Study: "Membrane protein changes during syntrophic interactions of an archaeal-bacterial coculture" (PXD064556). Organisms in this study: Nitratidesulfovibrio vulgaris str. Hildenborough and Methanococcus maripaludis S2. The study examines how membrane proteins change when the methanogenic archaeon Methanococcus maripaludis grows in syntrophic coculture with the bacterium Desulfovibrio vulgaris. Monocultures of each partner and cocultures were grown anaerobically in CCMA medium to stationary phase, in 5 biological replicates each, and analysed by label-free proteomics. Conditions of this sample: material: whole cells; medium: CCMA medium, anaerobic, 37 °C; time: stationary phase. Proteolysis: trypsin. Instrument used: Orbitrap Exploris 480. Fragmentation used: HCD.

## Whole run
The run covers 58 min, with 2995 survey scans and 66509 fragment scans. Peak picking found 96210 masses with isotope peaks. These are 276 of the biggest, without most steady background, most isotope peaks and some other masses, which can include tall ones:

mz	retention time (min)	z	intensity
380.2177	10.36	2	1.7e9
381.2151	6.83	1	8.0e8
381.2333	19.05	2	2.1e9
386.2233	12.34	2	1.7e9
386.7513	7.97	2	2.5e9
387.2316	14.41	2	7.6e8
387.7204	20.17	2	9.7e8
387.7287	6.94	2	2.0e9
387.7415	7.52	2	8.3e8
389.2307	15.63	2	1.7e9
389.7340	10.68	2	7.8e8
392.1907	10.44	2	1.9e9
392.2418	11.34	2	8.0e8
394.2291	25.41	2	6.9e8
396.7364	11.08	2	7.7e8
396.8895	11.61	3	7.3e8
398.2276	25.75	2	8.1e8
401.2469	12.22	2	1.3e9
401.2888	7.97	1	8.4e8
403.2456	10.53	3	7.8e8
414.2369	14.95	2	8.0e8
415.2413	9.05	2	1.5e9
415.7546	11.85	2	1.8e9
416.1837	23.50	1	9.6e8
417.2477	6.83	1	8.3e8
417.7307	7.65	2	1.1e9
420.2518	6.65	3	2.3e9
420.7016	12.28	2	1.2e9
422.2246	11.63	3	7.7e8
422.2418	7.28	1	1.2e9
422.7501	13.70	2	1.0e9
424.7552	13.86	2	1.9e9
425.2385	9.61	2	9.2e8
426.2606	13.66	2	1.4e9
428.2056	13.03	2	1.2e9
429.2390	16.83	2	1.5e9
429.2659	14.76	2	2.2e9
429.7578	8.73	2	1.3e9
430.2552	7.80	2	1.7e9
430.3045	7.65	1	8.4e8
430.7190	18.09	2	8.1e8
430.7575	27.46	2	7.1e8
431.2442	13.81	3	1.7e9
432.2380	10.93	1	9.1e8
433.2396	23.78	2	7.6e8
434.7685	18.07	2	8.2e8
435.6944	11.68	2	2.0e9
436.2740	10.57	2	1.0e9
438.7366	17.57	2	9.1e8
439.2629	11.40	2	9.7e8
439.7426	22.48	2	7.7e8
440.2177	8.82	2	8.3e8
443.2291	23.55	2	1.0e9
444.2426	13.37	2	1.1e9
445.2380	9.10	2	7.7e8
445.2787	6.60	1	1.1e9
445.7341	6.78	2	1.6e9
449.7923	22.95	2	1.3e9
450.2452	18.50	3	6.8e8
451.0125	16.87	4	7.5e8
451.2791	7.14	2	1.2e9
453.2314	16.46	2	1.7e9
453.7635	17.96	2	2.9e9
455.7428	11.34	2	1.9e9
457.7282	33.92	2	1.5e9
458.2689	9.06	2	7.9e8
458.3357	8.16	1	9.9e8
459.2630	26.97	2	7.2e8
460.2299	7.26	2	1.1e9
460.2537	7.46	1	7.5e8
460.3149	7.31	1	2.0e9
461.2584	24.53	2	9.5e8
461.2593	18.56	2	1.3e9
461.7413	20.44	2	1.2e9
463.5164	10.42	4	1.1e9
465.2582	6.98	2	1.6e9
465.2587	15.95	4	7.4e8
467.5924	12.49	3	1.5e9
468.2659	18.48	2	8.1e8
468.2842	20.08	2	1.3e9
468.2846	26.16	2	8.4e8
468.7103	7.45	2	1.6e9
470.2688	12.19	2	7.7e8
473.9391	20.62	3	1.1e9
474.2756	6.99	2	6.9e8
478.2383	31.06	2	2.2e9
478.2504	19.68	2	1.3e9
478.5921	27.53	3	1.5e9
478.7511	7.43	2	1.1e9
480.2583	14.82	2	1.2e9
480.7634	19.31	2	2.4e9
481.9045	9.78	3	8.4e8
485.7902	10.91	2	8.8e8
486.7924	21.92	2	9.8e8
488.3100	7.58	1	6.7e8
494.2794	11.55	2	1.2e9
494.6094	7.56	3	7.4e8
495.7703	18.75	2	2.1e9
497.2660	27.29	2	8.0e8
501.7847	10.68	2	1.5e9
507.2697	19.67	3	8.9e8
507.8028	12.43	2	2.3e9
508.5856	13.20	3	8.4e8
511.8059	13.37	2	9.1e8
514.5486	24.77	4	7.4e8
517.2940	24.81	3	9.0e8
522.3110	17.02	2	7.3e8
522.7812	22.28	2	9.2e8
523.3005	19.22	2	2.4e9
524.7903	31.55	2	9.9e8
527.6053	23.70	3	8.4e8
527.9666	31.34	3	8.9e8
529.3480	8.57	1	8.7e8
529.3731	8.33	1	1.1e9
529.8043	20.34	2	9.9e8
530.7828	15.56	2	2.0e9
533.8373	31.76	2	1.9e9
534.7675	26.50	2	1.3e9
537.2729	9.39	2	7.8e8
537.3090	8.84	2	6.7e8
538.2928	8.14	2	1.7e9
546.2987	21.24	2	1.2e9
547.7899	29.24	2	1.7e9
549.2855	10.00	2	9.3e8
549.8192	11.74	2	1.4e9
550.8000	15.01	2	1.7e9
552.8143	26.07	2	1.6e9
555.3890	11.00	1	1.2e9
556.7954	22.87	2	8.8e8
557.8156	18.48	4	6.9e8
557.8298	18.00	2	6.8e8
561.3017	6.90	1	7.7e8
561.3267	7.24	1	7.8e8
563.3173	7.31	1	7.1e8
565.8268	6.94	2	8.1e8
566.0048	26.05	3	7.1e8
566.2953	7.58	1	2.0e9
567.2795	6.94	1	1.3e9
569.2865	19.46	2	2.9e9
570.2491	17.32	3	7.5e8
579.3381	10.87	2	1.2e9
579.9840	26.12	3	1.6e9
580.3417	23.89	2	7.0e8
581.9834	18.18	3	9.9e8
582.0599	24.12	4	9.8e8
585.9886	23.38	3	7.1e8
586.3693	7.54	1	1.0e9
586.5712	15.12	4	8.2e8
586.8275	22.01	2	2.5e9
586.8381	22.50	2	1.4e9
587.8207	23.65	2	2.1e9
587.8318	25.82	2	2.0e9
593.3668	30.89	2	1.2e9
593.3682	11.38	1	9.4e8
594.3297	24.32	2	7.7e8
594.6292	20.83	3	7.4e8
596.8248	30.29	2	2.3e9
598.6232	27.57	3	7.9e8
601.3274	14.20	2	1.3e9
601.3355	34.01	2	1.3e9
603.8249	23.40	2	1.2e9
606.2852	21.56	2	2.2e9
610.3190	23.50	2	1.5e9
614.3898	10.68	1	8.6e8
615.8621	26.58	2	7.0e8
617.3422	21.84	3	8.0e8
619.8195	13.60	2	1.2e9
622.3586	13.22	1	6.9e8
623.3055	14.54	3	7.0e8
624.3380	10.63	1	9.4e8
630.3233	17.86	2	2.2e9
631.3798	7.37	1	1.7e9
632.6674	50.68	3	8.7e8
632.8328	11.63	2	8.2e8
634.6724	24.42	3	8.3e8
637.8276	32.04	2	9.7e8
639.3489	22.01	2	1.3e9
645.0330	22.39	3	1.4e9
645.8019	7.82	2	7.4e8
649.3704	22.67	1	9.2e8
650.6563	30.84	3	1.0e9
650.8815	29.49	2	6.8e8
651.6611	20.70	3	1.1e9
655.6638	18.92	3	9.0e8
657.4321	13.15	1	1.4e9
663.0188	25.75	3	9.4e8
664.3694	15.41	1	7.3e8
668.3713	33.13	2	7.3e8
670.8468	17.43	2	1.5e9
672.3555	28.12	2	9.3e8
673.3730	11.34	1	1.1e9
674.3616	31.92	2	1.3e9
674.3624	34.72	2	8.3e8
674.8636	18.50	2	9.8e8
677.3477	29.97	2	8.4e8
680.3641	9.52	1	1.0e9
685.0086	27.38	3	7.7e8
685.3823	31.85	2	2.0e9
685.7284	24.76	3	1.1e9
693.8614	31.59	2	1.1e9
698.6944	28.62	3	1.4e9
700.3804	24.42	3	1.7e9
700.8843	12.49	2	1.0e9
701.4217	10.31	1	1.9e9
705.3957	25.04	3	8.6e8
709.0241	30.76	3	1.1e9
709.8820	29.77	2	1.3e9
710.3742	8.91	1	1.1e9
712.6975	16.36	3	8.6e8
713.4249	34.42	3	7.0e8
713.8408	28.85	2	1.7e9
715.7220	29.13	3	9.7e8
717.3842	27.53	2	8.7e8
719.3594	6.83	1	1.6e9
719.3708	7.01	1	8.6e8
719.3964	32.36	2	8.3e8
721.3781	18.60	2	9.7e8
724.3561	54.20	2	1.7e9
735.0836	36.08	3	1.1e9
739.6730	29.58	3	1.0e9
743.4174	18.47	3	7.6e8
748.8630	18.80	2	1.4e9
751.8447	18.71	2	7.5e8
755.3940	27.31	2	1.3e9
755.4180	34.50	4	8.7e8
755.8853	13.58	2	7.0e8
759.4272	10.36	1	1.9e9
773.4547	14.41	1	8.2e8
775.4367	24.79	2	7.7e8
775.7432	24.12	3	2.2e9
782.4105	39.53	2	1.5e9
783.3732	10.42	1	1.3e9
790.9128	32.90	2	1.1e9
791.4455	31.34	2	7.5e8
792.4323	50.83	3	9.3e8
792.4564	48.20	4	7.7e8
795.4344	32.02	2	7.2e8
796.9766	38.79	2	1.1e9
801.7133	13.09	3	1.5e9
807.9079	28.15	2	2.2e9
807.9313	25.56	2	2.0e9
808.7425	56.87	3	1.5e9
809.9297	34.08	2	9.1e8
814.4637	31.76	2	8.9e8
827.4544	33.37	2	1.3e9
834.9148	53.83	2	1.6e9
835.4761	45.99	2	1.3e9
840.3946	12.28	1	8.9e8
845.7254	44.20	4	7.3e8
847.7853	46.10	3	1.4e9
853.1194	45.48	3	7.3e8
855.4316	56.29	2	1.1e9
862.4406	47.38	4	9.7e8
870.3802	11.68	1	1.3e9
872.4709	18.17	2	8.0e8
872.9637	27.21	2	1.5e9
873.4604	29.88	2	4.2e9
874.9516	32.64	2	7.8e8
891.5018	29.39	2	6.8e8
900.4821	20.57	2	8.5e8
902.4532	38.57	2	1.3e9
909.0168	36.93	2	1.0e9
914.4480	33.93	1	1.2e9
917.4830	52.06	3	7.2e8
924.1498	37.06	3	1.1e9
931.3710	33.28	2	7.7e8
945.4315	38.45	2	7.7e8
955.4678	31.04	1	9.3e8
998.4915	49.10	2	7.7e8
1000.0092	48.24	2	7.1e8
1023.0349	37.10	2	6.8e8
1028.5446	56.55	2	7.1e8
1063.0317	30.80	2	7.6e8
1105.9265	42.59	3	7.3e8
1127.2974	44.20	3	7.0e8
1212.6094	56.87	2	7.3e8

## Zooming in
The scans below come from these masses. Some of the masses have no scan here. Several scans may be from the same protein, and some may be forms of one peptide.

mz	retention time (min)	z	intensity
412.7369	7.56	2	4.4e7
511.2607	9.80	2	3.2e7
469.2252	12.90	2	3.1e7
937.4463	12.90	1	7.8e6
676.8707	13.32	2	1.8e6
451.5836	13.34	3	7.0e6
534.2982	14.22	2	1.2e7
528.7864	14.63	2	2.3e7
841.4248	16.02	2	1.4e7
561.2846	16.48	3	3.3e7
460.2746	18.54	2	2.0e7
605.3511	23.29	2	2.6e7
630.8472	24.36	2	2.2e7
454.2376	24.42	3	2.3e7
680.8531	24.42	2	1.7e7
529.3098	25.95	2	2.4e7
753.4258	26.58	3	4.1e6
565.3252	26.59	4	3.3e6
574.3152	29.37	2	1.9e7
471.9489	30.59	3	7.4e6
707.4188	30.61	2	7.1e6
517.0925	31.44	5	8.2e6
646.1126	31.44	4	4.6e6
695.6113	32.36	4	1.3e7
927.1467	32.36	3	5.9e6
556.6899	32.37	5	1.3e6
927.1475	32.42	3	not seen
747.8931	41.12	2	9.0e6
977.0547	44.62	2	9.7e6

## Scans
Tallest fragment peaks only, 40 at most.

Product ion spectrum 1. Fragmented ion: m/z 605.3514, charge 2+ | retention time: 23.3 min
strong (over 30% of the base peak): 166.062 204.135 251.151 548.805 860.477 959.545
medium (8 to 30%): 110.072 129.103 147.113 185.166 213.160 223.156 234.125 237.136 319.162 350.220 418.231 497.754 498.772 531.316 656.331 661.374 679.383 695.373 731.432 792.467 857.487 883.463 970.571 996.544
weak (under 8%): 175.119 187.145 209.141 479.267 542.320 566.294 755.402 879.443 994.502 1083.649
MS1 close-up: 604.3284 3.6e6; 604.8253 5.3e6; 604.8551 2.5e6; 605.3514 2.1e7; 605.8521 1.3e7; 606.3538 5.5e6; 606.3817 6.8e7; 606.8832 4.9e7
Annotation: 147.11 y1, 204.14 y2, 319.16 y3, 418.23 y4, 531.32 y5, 731.43 y7, 860.48 y8, 959.55 y9, 548.81 y10++, 251.15 b2, 350.22 b3, 479.27 b4, 566.29 b5, 679.38 b6, 792.47 b7, 129.10 y1-H2O, 661.37 b6-H2O, 223.16 a2, 185.17 internal LV-CO, 209.14 internal HV-CO, 213.16 internal LV, 237.14 internal HV, 110.07 imm(H)
Best candidate: IHVESILVDGK
Reliability: 99%
Close rivals: n/a

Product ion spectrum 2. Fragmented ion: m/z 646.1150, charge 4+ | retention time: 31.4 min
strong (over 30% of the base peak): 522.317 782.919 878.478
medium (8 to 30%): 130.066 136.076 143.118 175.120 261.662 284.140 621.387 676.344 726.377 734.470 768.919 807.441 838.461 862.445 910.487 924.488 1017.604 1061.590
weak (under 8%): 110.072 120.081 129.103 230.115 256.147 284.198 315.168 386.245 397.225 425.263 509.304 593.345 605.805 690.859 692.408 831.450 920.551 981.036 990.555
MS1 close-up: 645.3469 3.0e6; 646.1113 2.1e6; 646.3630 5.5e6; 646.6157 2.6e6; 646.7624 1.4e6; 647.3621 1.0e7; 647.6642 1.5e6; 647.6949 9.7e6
Annotation: 175.12 y1, 425.26 y3, 522.32 y4, 261.66 y4++, 621.39 y5, 734.47 y6, 920.55 y7, 1017.60 y8, 509.30 y8++, 284.20 b3, 692.41 b7, 605.81 b11++, 690.86 b13++, 726.38 b14++, 782.92 b15++, 831.45 b16++, 924.49 b17++, 981.04 b18++, 143.12 a2, 256.15 internal PW-CO, 284.14 internal PW, 397.23 internal LPW, 593.35 internal PWLVP, 110.07 imm(H)
Best candidate: GIILTHGHEDHIGALPWLVPHLR
Reliability: 99%
Close rivals: n/a

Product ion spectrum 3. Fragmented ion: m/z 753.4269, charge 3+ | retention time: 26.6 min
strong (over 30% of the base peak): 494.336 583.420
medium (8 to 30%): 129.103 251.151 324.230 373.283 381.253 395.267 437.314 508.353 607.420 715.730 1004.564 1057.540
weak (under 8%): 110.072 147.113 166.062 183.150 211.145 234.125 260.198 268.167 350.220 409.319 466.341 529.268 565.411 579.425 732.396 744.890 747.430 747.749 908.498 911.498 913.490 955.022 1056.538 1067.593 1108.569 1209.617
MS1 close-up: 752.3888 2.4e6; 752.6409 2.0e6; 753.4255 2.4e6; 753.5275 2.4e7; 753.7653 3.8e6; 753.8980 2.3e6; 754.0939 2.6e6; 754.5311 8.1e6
Relative to scan 1, the neutral mass is about 1048.57 Da heavier. The peaks in common include scan 1's b2, b3 and y1.
Annotation: 147.11 y1, 260.20 y2, 911.50 y9, 1067.59 y11, 955.02 y19++, 1004.56 y20++, 715.73 y21+++, 251.15 b2, 350.22 b3, 129.10 y1-H2O, 747.75 p-NH3+++, 110.07 imm(H)
Best candidate: IHVESILVDGKGVGDVGHSVLK
Reliability: 90%
Close rivals: n/a

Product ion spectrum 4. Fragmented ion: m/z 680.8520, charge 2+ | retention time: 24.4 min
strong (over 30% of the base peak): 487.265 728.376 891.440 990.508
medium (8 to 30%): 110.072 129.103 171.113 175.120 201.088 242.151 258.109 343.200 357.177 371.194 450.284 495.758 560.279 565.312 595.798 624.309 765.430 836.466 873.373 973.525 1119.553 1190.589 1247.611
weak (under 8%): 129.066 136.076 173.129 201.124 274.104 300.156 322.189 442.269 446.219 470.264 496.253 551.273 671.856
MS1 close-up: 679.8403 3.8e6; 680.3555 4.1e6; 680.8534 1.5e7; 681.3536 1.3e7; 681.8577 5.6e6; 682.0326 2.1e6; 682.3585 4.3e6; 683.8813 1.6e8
Annotation: 175.12 y1, 322.19 y2, 450.28 y3, 565.31 y4, 728.38 y5, 891.44 y6, 446.22 y6++, 990.51 y7, 495.76 y7++, 1119.55 y8, 560.28 y8++, 1190.59 y9, 595.80 y9++, 1247.61 y10, 624.31 y10++, 171.11 b2, 242.15 b3, 371.19 b4, 470.26 b5, 551.27 y8-H2O++, 343.20 a4, 442.27 a5, 129.07 internal GA, 201.09 internal AE, 258.11 internal GAE, 300.16 internal AEV, 357.18 internal GAEV, 136.08 imm(Y)
Best candidate: LGAEVYYDKFR
Reliability: 99%
Close rivals: n/a

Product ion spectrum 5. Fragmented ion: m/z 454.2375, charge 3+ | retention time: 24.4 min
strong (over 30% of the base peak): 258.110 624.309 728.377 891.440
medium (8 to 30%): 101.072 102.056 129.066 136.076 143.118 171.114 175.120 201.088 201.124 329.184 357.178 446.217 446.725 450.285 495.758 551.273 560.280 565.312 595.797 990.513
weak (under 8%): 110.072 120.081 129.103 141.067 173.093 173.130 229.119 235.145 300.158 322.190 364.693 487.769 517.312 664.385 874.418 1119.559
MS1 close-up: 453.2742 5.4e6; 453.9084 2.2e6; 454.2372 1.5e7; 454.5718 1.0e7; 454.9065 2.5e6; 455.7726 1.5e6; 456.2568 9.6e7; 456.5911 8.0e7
The same neutral mass as scan 4, at another charge and at about the same time. The peaks in common include scan 4's y5, y6, y7, y7++, y8, y8++, y9++ and y10++.
Annotation: 175.12 y1, 322.19 y2, 450.29 y3, 565.31 y4, 728.38 y5, 364.69 y5++, 891.44 y6, 990.51 y7, 495.76 y7++, 1119.56 y8, 560.28 y8++, 595.80 y9++, 624.31 y10++, 171.11 b2, 874.42 y6-NH3, 551.27 y8-H2O++, 143.12 a2, 101.07 internal GA-CO, 129.07 internal GA, 173.09 internal AE-CO, 201.09 internal AE, 201.12 internal EV-CO, 229.12 internal EV, 258.11 internal GAE, 300.16 internal AEV, 357.18 internal GAEV, 102.06 imm(E), 120.08 imm(F), 136.08 imm(Y)
Best candidate: LGAEVYYDKFR
Reliability: 99%
Close rivals: n/a

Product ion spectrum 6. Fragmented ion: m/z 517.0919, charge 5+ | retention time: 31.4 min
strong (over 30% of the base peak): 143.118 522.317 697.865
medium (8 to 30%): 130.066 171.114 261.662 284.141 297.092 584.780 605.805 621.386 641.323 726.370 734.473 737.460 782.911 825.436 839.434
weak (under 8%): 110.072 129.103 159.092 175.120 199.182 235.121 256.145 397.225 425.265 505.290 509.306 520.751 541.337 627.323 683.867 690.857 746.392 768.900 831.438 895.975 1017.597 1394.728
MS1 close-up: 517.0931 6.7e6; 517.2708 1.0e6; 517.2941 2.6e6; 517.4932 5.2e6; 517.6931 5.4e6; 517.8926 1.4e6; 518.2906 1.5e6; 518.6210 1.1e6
Same neutral mass as scan 2, at another charge and at about the same time. The peaks in common include scan 2's y1, y3, y4, y4++, y5, y6, y8 and y8++.
Annotation: 175.12 y1, 425.27 y3, 522.32 y4, 261.66 y4++, 621.39 y5, 734.47 y6, 1017.60 y8, 509.31 y8++, 171.11 b2, 605.81 b11++, 690.86 b13++, 726.37 b14++, 782.91 b15++, 831.44 b16++, 505.29 y4-NH3, 143.12 a2, 235.12 internal PH, 256.15 internal PW-CO, 284.14 internal PW, 397.23 internal LPW, 110.07 imm(H), 159.09 imm(W)
Best candidate: GIILTHGHEDHIGALPWLVPHLR
Reliability: 99%
Close rivals: n/a

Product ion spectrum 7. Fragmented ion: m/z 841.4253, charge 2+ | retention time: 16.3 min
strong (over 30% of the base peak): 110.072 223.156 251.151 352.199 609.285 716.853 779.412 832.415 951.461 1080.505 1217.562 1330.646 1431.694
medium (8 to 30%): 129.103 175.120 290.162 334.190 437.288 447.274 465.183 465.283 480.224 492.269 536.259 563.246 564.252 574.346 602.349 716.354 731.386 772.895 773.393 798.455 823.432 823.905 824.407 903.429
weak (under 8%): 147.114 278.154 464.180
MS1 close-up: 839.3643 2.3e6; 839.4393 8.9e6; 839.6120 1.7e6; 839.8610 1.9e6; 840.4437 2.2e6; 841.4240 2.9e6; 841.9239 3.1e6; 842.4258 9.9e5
Annotation: 175.12 y1, 480.22 y4, 779.41 y7, 951.46 y9, 1080.51 y10, 1217.56 y11, 609.29 y11++, 1330.65 y12, 1431.69 y13, 716.35 y13++, 772.90 y14++, 251.15 b2, 352.20 b3, 465.28 b4, 602.35 b5, 731.39 b6, 903.43 b8, 334.19 b3-H2O, 447.27 b4-H2O, 223.16 a2, 437.29 a4, 574.35 a5, 832.42 p-H2O++, 110.07 imm(H), 716.85 y13++ isotope, 773.39 y14++ isotope
Best candidate: HLTIHEGDTVVMSSR
Reliability: 99%
Close rivals: n/a

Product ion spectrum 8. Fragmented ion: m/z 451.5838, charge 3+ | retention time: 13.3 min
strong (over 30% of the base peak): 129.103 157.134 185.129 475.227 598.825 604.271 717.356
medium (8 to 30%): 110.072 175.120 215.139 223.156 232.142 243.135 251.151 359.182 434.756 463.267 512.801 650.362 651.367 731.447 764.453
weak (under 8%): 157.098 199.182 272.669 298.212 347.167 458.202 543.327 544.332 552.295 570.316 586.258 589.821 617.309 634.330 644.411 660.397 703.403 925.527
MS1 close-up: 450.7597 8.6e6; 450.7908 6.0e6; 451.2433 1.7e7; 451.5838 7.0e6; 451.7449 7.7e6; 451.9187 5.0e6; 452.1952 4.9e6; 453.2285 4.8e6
Annotation: 175.12 y1, 644.41 y5, 731.45 y6, 434.76 y7++, 925.53 y8, 463.27 y8++, 512.80 y9++, 570.32 y10++, 598.83 y11++, 157.10 b2, 589.82 b12++, 129.10 a2, 110.07 imm(H)
Best candidate: GVGDVGHSVLKER
Reliability: 99%
Close rivals: n/a

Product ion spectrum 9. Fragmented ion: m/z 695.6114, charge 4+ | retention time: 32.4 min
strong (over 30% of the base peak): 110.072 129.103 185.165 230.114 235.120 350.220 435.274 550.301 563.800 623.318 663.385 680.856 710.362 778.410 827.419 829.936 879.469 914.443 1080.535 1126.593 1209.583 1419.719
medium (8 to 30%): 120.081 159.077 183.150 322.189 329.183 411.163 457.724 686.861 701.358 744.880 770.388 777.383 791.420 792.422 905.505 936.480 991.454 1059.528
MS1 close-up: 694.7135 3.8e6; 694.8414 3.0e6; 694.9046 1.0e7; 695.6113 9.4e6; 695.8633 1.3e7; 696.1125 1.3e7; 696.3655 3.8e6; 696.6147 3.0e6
Annotation: 322.19 y2, 435.27 y3, 550.30 y4, 663.39 y5, 778.41 y6, 879.47 y7, 936.48 y8, 1080.54 y10, 1209.58 y11, 1419.72 y13, 710.36 y13++, 827.42 y15++, 350.22 b3, 623.32 b6, 770.39 b7, 1126.59 b10, 563.80 b10++, 680.86 b12++, 701.36 y13-H2O++, 185.17 a2, 159.08 internal TG, 235.12 internal PH, 411.16 internal HTGD, 110.07 imm(H), 120.08 imm(F)
Best candidate: VLHTGDFKIDPHPLEGSGTDLDLFR
Reliability: 99%
Close rivals: n/a

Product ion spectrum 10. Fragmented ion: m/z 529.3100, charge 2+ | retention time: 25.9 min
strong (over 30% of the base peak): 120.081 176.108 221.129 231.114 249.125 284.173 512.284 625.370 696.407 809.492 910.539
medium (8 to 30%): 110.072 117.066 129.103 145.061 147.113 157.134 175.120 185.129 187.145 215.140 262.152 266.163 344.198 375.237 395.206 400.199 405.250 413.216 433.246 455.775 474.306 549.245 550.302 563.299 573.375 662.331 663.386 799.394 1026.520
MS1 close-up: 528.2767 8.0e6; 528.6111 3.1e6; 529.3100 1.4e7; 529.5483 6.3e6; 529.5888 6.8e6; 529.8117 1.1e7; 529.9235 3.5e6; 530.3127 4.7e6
Annotation: 147.11 y1, 284.17 y2, 413.22 y3, 512.28 y4, 625.37 y5, 696.41 y6, 809.49 y7, 405.25 y7++, 910.54 y8, 455.78 y8++, 249.13 b2, 433.25 b4, 129.10 y1-H2O, 266.16 y2-H2O, 395.21 y3-H2O, 231.11 b2-H2O, 344.20 b3-H2O, 221.13 a2, 157.13 internal LA-CO, 185.13 internal LA, 187.15 internal TL-CO, 215.14 internal TL, 110.07 imm(H), 120.08 imm(F)
Best candidate: FTLALVEHK
Reliability: 99%
Close rivals: n/a
Probably mixed in: SGADMVNIHLMGGER (3+, m/z 529.59): 145.06 b2, 175.12 y1, 549.25 y5, 662.33 y6, 799.39 y7, 1026.52 y9

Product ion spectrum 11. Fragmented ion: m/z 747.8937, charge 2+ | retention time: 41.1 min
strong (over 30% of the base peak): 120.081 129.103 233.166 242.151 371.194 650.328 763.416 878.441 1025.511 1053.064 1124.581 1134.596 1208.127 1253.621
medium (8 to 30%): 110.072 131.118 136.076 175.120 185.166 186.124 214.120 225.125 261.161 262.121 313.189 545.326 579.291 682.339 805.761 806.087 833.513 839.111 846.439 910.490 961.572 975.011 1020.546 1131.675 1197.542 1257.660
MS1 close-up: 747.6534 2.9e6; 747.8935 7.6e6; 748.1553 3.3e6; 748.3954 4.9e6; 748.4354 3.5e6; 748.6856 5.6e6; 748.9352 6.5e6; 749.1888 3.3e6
Annotation: 175.12 y1, 579.29 y5, 650.33 y6, 763.42 y7, 878.44 y8, 1025.51 y9, 1124.58 y10, 1253.62 y11, 242.15 b2, 371.19 b3, 682.34 y12-H2O++, 225.13 b2-NH3, 120.08 imm(F)
Best candidate: IQEVFDLAAEFGR
Reliability: 90%
Close rivals: n/a

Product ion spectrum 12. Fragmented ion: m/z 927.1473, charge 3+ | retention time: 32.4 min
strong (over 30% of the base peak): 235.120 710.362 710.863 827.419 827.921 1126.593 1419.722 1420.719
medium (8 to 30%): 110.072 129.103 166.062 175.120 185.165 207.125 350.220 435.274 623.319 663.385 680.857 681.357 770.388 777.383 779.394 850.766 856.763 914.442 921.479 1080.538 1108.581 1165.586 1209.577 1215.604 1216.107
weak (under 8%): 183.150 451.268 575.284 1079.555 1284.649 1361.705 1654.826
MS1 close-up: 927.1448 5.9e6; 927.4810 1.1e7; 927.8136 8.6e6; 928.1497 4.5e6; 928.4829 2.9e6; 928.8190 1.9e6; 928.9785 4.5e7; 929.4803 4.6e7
The same neutral mass as scan 9, at another charge and at about the same time. Shared peaks include that scan's b12++, y3, y5, y10, y11, y13, y13++ and y15++.
Annotation: 175.12 y1, 435.27 y3, 663.39 y5, 1080.54 y10, 1209.58 y11, 1419.72 y13, 710.36 y13++, 827.42 y15++, 1215.60 y22++, 350.22 b3, 451.27 b4, 623.32 b6, 770.39 b7, 1126.59 b10, 680.86 b12++, 1108.58 b10-H2O, 185.17 a2, 207.13 internal PH-CO, 235.12 internal PH, 110.07 imm(H), 681.36 b12++ isotope, 710.86 y13++ isotope, 827.92 y15++ isotope, 1216.11 y22++ isotope, 1420.72 y13 isotope
Best candidate: VLHTGDFKIDPHPLEGSGTDLDLFR
Reliability: 90%
Close rivals: n/a

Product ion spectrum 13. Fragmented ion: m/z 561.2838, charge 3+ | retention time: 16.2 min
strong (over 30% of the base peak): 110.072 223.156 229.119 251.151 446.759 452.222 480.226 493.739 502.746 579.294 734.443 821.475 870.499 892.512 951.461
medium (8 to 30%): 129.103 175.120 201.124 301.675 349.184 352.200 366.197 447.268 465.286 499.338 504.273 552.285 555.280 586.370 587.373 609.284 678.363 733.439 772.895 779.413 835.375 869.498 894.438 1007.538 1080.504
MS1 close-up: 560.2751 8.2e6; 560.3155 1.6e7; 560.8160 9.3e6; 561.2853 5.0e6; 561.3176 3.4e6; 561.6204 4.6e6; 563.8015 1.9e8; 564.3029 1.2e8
The same neutral mass as scan 7, at another charge and at about the same time. The peaks in common include scan 7's b4, y1, y4, y7, y9, y10, y11++ and y14++.
Annotation: 175.12 y1, 349.18 y3, 480.23 y4, 579.29 y5, 678.36 y6, 779.41 y7, 894.44 y8, 951.46 y9, 1080.50 y10, 609.28 y11++, 772.90 y14++, 251.15 b2, 352.20 b3, 465.29 b4, 301.68 b5++, 366.20 b6++, 452.22 b8++, 502.75 b9++, 552.29 b10++, 493.74 b9-H2O++, 223.16 a2, 555.28 p-H2O+++, 201.12 internal TV, 110.07 imm(H)
Best candidate: HLTIHEGDTVVMSSR
Reliability: 99%
Close rivals: n/a

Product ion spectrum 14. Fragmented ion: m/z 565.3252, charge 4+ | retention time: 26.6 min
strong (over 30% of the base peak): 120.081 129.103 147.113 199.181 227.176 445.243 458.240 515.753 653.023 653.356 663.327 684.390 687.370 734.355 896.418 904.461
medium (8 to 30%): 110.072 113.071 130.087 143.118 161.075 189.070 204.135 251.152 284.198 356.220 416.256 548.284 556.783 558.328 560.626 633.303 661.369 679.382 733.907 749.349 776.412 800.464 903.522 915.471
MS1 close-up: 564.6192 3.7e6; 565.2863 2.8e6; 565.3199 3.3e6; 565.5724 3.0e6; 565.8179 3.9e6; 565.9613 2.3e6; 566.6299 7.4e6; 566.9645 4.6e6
Relative to scan 1, this peptide measures about 1048.58 Da heavier. The peaks in common include scan 1's b2, b6 and y1.
Annotation: 147.11 y1, 733.91 y15++, 251.15 b2, 679.38 b6, 129.10 y1-H2O, 130.09 y1-NH3, 548.28 b5-H2O, 661.37 b6-H2O, 110.07 imm(H)
Best candidate: IHVESILVDGKGVGDVGHSVLK
Reliability: 60%
Close rivals: n/a

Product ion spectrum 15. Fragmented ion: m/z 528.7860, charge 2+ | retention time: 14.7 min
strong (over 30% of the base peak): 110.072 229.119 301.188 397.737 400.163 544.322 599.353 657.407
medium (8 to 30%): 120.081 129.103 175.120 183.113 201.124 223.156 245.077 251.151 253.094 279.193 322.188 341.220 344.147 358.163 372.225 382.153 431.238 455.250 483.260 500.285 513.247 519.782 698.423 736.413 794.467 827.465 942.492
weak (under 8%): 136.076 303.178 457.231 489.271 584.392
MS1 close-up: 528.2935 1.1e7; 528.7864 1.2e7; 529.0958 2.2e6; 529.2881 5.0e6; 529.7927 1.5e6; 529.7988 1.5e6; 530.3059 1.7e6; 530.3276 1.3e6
Annotation: 175.12 y1, 303.18 y2, 431.24 y3, 544.32 y4, 657.41 y5, 794.47 y6, 397.74 y6++, 455.25 y7++, 400.16 b3, 513.25 b4, 382.15 b3-H2O, 519.78 p-H2O++, 223.16 internal HI-CO, 251.15 internal HI, 253.09 internal DH, 110.07 imm(H), 120.08 imm(F)
Best candidate: FDHILQQR
Reliability: 99%
Close rivals: n/a
Probably mixed in: LDEVVQAPGK (2+, m/z 528.29): 229.12 b2, 301.19 y3, 358.16 b3, 372.23 y4, 457.23 b4, 500.29 y5, 599.35 y6, 698.42 y7, 827.47 y8, 942.49 y9

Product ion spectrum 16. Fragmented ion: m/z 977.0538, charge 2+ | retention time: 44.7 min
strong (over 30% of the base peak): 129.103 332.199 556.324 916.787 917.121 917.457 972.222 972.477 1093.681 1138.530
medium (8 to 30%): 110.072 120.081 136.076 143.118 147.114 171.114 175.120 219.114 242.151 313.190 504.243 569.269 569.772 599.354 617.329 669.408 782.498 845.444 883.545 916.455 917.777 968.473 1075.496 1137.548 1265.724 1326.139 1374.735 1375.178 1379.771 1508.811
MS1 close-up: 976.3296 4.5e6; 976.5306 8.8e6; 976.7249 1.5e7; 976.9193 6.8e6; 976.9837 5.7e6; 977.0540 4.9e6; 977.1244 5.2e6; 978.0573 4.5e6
Annotation: 175.12 y1, 556.32 y5, 669.41 y6, 782.50 y7, 883.55 y8, 1093.68 y10, 1265.72 y12, 1379.77 y13, 1508.81 y14, 219.11 b2, 332.20 b3, 120.08 imm(F)
Best candidate: AFILENGDPLTLLPQGVR
Reliability: 99%
Close rivals: n/a

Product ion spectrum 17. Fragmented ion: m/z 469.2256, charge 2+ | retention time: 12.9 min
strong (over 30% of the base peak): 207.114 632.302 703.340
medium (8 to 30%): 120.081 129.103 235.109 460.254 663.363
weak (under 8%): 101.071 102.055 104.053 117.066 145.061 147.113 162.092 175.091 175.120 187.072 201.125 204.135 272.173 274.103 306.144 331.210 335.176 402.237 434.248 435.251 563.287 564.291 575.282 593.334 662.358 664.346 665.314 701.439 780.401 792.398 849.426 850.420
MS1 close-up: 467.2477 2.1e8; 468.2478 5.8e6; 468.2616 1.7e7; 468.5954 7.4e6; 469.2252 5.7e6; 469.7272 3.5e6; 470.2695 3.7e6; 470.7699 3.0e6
Annotation: 175.12 y1, 331.21 y3, 460.25 y4, 575.28 y5, 632.30 y6, 703.34 y7, 235.11 b2, 306.14 b3, 207.11 a2, 187.07 internal EG, 102.06 imm(E), 120.08 imm(F)
Best candidate: SFAGDEGVR
Reliability: 99%
Close rivals: n/a
Probably mixed in: SGEVEVMGK (2+, m/z 468.23): 145.06 b2, 147.11 y1, 204.14 y2, 274.10 b3, 335.18 y3, 434.25 y4, 563.29 y5, 662.36 y6

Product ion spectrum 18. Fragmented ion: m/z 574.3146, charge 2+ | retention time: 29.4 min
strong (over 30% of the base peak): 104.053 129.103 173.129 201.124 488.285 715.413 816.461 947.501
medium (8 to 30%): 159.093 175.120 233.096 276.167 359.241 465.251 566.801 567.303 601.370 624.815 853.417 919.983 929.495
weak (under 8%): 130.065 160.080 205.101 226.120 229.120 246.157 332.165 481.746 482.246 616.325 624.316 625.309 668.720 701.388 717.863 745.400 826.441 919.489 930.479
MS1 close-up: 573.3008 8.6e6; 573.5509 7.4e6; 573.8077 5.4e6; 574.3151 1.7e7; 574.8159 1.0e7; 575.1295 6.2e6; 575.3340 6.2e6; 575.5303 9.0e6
Annotation: 175.12 y1, 246.16 y2, 359.24 y3, 488.29 y4, 601.37 y5, 715.41 y6, 816.46 y7, 947.50 y8, 201.12 b2, 332.17 b3, 929.50 y8-H2O, 930.48 y8-NH3, 465.25 y8-H2O++, 173.13 a2, 205.10 internal MT-CO, 233.10 internal MT, 104.05 imm(M)
Best candidate: SLMTNIELAR
Reliability: 99%
Close rivals: n/a

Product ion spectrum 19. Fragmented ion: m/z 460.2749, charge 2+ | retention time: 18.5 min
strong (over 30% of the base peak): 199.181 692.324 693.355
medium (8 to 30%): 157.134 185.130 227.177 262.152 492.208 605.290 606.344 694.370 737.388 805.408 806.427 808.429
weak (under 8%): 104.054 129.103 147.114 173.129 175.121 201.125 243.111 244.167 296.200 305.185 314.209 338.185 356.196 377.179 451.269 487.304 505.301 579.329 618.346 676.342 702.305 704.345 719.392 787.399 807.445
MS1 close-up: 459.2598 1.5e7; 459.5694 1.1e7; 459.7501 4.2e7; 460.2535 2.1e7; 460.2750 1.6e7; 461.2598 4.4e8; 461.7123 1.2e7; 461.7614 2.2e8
Annotation: 175.12 y1, 338.19 y2, 451.27 y3, 579.33 y4, 227.18 b2, 676.34 y5-NH3, 199.18 a2, 356.20 internal INQ
Best candidate: LINQIYR
Reliability: 98%
Close rivals: n/a
Probably mixed in: ILSIDDSR (2+, m/z 459.75): 262.15 y2, 314.21 b3, 377.18 y3, 492.21 y4, 605.29 y5, 692.32 y6, 805.41 y7

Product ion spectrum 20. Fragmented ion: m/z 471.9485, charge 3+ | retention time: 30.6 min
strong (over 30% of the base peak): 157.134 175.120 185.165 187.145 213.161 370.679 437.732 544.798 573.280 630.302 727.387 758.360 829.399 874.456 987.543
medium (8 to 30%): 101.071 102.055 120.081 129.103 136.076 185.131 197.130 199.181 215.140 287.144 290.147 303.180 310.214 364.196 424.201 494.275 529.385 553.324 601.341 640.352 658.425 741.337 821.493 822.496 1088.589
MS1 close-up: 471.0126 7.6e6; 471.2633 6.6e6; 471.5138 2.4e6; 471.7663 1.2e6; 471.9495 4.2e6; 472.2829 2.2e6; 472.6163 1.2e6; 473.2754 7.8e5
Annotation: 175.12 y1, 303.18 y2, 553.32 y4, 640.35 y5, 727.39 y6, 364.20 y6++, 874.46 y7, 437.73 y7++, 987.54 y8, 494.28 y8++, 1088.59 y9, 544.80 y9++, 601.34 y10++, 213.16 b2, 185.17 a2, 187.15 internal IT-CO, 197.13 internal IT-H2O, 215.14 internal IT, 101.07 imm(Q), 120.08 imm(F)
Best candidate: IVITLFSSHIQR
Reliability: 99%
Close rivals: n/a

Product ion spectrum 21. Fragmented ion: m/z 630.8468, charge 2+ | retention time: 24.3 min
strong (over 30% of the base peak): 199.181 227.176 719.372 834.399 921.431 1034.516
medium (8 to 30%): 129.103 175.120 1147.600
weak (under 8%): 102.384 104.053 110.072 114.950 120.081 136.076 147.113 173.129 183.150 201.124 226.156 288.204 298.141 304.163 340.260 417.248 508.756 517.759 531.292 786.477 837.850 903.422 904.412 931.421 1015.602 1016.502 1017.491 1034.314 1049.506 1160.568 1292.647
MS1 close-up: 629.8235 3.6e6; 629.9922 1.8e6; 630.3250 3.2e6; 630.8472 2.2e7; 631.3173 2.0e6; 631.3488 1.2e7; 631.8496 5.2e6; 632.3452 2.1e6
Annotation: 175.12 y1, 304.16 y2, 417.25 y3, 531.29 y4, 719.37 y6, 834.40 y7, 921.43 y8, 1034.52 y9, 517.76 y9++, 1147.60 y10, 227.18 b2, 340.26 b3, 903.42 y8-H2O, 904.41 y8-NH3, 1016.50 y9-H2O, 1017.49 y9-NH3, 508.76 y9-H2O++, 199.18 a2, 173.13 internal LS-CO, 201.12 internal LS
Best candidate: LLLSDSTNIER
Reliability: 99%
Close rivals: n/a

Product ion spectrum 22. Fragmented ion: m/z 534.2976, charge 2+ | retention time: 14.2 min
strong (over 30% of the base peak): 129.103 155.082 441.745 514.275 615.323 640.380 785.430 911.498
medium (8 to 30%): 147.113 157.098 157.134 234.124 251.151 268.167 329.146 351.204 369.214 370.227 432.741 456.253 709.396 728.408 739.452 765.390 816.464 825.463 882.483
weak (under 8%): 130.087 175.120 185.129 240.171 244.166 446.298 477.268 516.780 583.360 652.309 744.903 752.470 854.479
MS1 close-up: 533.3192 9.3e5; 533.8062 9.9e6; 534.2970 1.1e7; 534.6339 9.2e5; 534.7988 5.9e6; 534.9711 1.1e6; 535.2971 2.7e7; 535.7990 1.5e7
Relative to scan 8, the neutral mass is about 285.15 Da lighter. The peaks in common include scan 8's b2. Moved by the same mass, divided by the ion's charge: that scan's y6 to 446.30 (y4 here), y8 to 640.38 (y6 here), y9++ to 370.23 (y7++ here), y11++ to 456.25 (y9++ here).
Annotation: 147.11 y1, 446.30 y4, 583.36 y5, 640.38 y6, 739.45 y7, 370.23 y7++, 854.48 y8, 911.50 y9, 456.25 y9++, 157.10 b2, 329.15 b4, 130.09 y1-NH3, 129.10 a2
Best candidate: GVGDVGHSVLK
Reliability: 99%
Close rivals: n/a
Probably mixed in: LAPGITPGNAR (2+, m/z 533.81): 175.12 y1, 185.13 b2, 514.28 y5, 615.32 y6, 728.41 y7, 785.43 y8, 882.48 y9

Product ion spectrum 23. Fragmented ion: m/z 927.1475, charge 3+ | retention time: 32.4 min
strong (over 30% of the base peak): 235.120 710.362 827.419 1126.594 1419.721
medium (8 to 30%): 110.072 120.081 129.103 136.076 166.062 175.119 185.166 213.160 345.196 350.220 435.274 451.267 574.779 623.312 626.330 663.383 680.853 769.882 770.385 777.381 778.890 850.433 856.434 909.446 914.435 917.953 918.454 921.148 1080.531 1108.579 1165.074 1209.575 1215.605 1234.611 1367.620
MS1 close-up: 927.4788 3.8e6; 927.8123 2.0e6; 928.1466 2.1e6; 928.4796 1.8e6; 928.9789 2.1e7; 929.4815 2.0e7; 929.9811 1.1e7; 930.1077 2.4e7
Same precursor as scan 12 and at about the same time. Shared peaks include that scan's y3, y5, y10, y11, y13, y13++, y15++ and y22++.
Annotation: 175.12 y1, 435.27 y3, 663.38 y5, 1080.53 y10, 1209.58 y11, 1419.72 y13, 710.36 y13++, 778.89 y14++, 827.42 y15++, 1165.07 y21++, 1215.61 y22++, 213.16 b2, 350.22 b3, 451.27 b4, 623.31 b6, 770.39 b7, 1126.59 b10, 680.85 b12++, 769.88 y14-H2O++, 1108.58 b10-H2O, 185.17 a2, 921.15 p-H2O+++, 235.12 internal PH, 110.07 imm(H), 120.08 imm(F)
Best candidate: VLHTGDFKIDPHPLEGSGTDLDLFR
Reliability: 99%
Close rivals: n/a

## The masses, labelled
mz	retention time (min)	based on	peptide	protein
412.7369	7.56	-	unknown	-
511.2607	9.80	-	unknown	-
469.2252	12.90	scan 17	SFAGDEGVR	rnj
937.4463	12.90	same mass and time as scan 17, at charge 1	SFAGDEGVR	rnj
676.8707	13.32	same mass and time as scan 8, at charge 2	GVGDVGHSVLKER	rnj
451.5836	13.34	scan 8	GVGDVGHSVLKER	rnj
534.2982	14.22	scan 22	GVGDVGHSVLK	rnj
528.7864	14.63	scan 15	FDHILQQR	rnj
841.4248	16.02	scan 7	HLTIHEGDTVVMSSR	rnj
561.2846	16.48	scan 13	HLTIHEGDTVVMSSR	rnj
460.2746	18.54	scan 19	LINQIYR	rnj
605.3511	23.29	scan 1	IHVESILVDGK	rnj
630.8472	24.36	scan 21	LLLSDSTNIER	rnj
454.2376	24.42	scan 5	LGAEVYYDKFR	rnj
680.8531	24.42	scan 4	LGAEVYYDKFR	rnj
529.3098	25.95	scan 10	FTLALVEHK	rnj
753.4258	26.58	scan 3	IHVESILVDGKGVGDVGHSVLK	rnj
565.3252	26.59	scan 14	IHVESILVDGKGVGDVGHSVLK (uncertain)	rnj, if the peptide is right
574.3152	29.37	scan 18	SLMTNIELAR	rnj
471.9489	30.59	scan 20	IVITLFSSHIQR	rnj
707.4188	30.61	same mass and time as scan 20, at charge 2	IVITLFSSHIQR	rnj
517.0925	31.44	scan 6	GIILTHGHEDHIGALPWLVPHLR	rnj
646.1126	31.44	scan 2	GIILTHGHEDHIGALPWLVPHLR	rnj
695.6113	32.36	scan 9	VLHTGDFKIDPHPLEGSGTDLDLFR	rnj
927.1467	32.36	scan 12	VLHTGDFKIDPHPLEGSGTDLDLFR	rnj
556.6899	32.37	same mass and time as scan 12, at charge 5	VLHTGDFKIDPHPLEGSGTDLDLFR	rnj
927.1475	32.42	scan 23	VLHTGDFKIDPHPLEGSGTDLDLFR	rnj
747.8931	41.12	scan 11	IQEVFDLAAEFGR	rnj
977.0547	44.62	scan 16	AFILENGDPLTLLPQGVR	rnj

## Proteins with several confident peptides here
- Scans 1, 2, 3, 4, 5, 6, 7, 8, 9, 10, 11, 12, 13, 15, 16, 17, 18, 19, 20, 21, 22 and 23: 17 peptides of Ribonuclease J (rnj, Q72DQ3, Nitratidesulfovibrio vulgaris). These scans cover residues 56-63, 68-90, 99-107, 159-203, 228-252, 260-269, 320-334, 346-363, 415-432 and 437-460 of its 554 residues. Scan 14 may belong here too.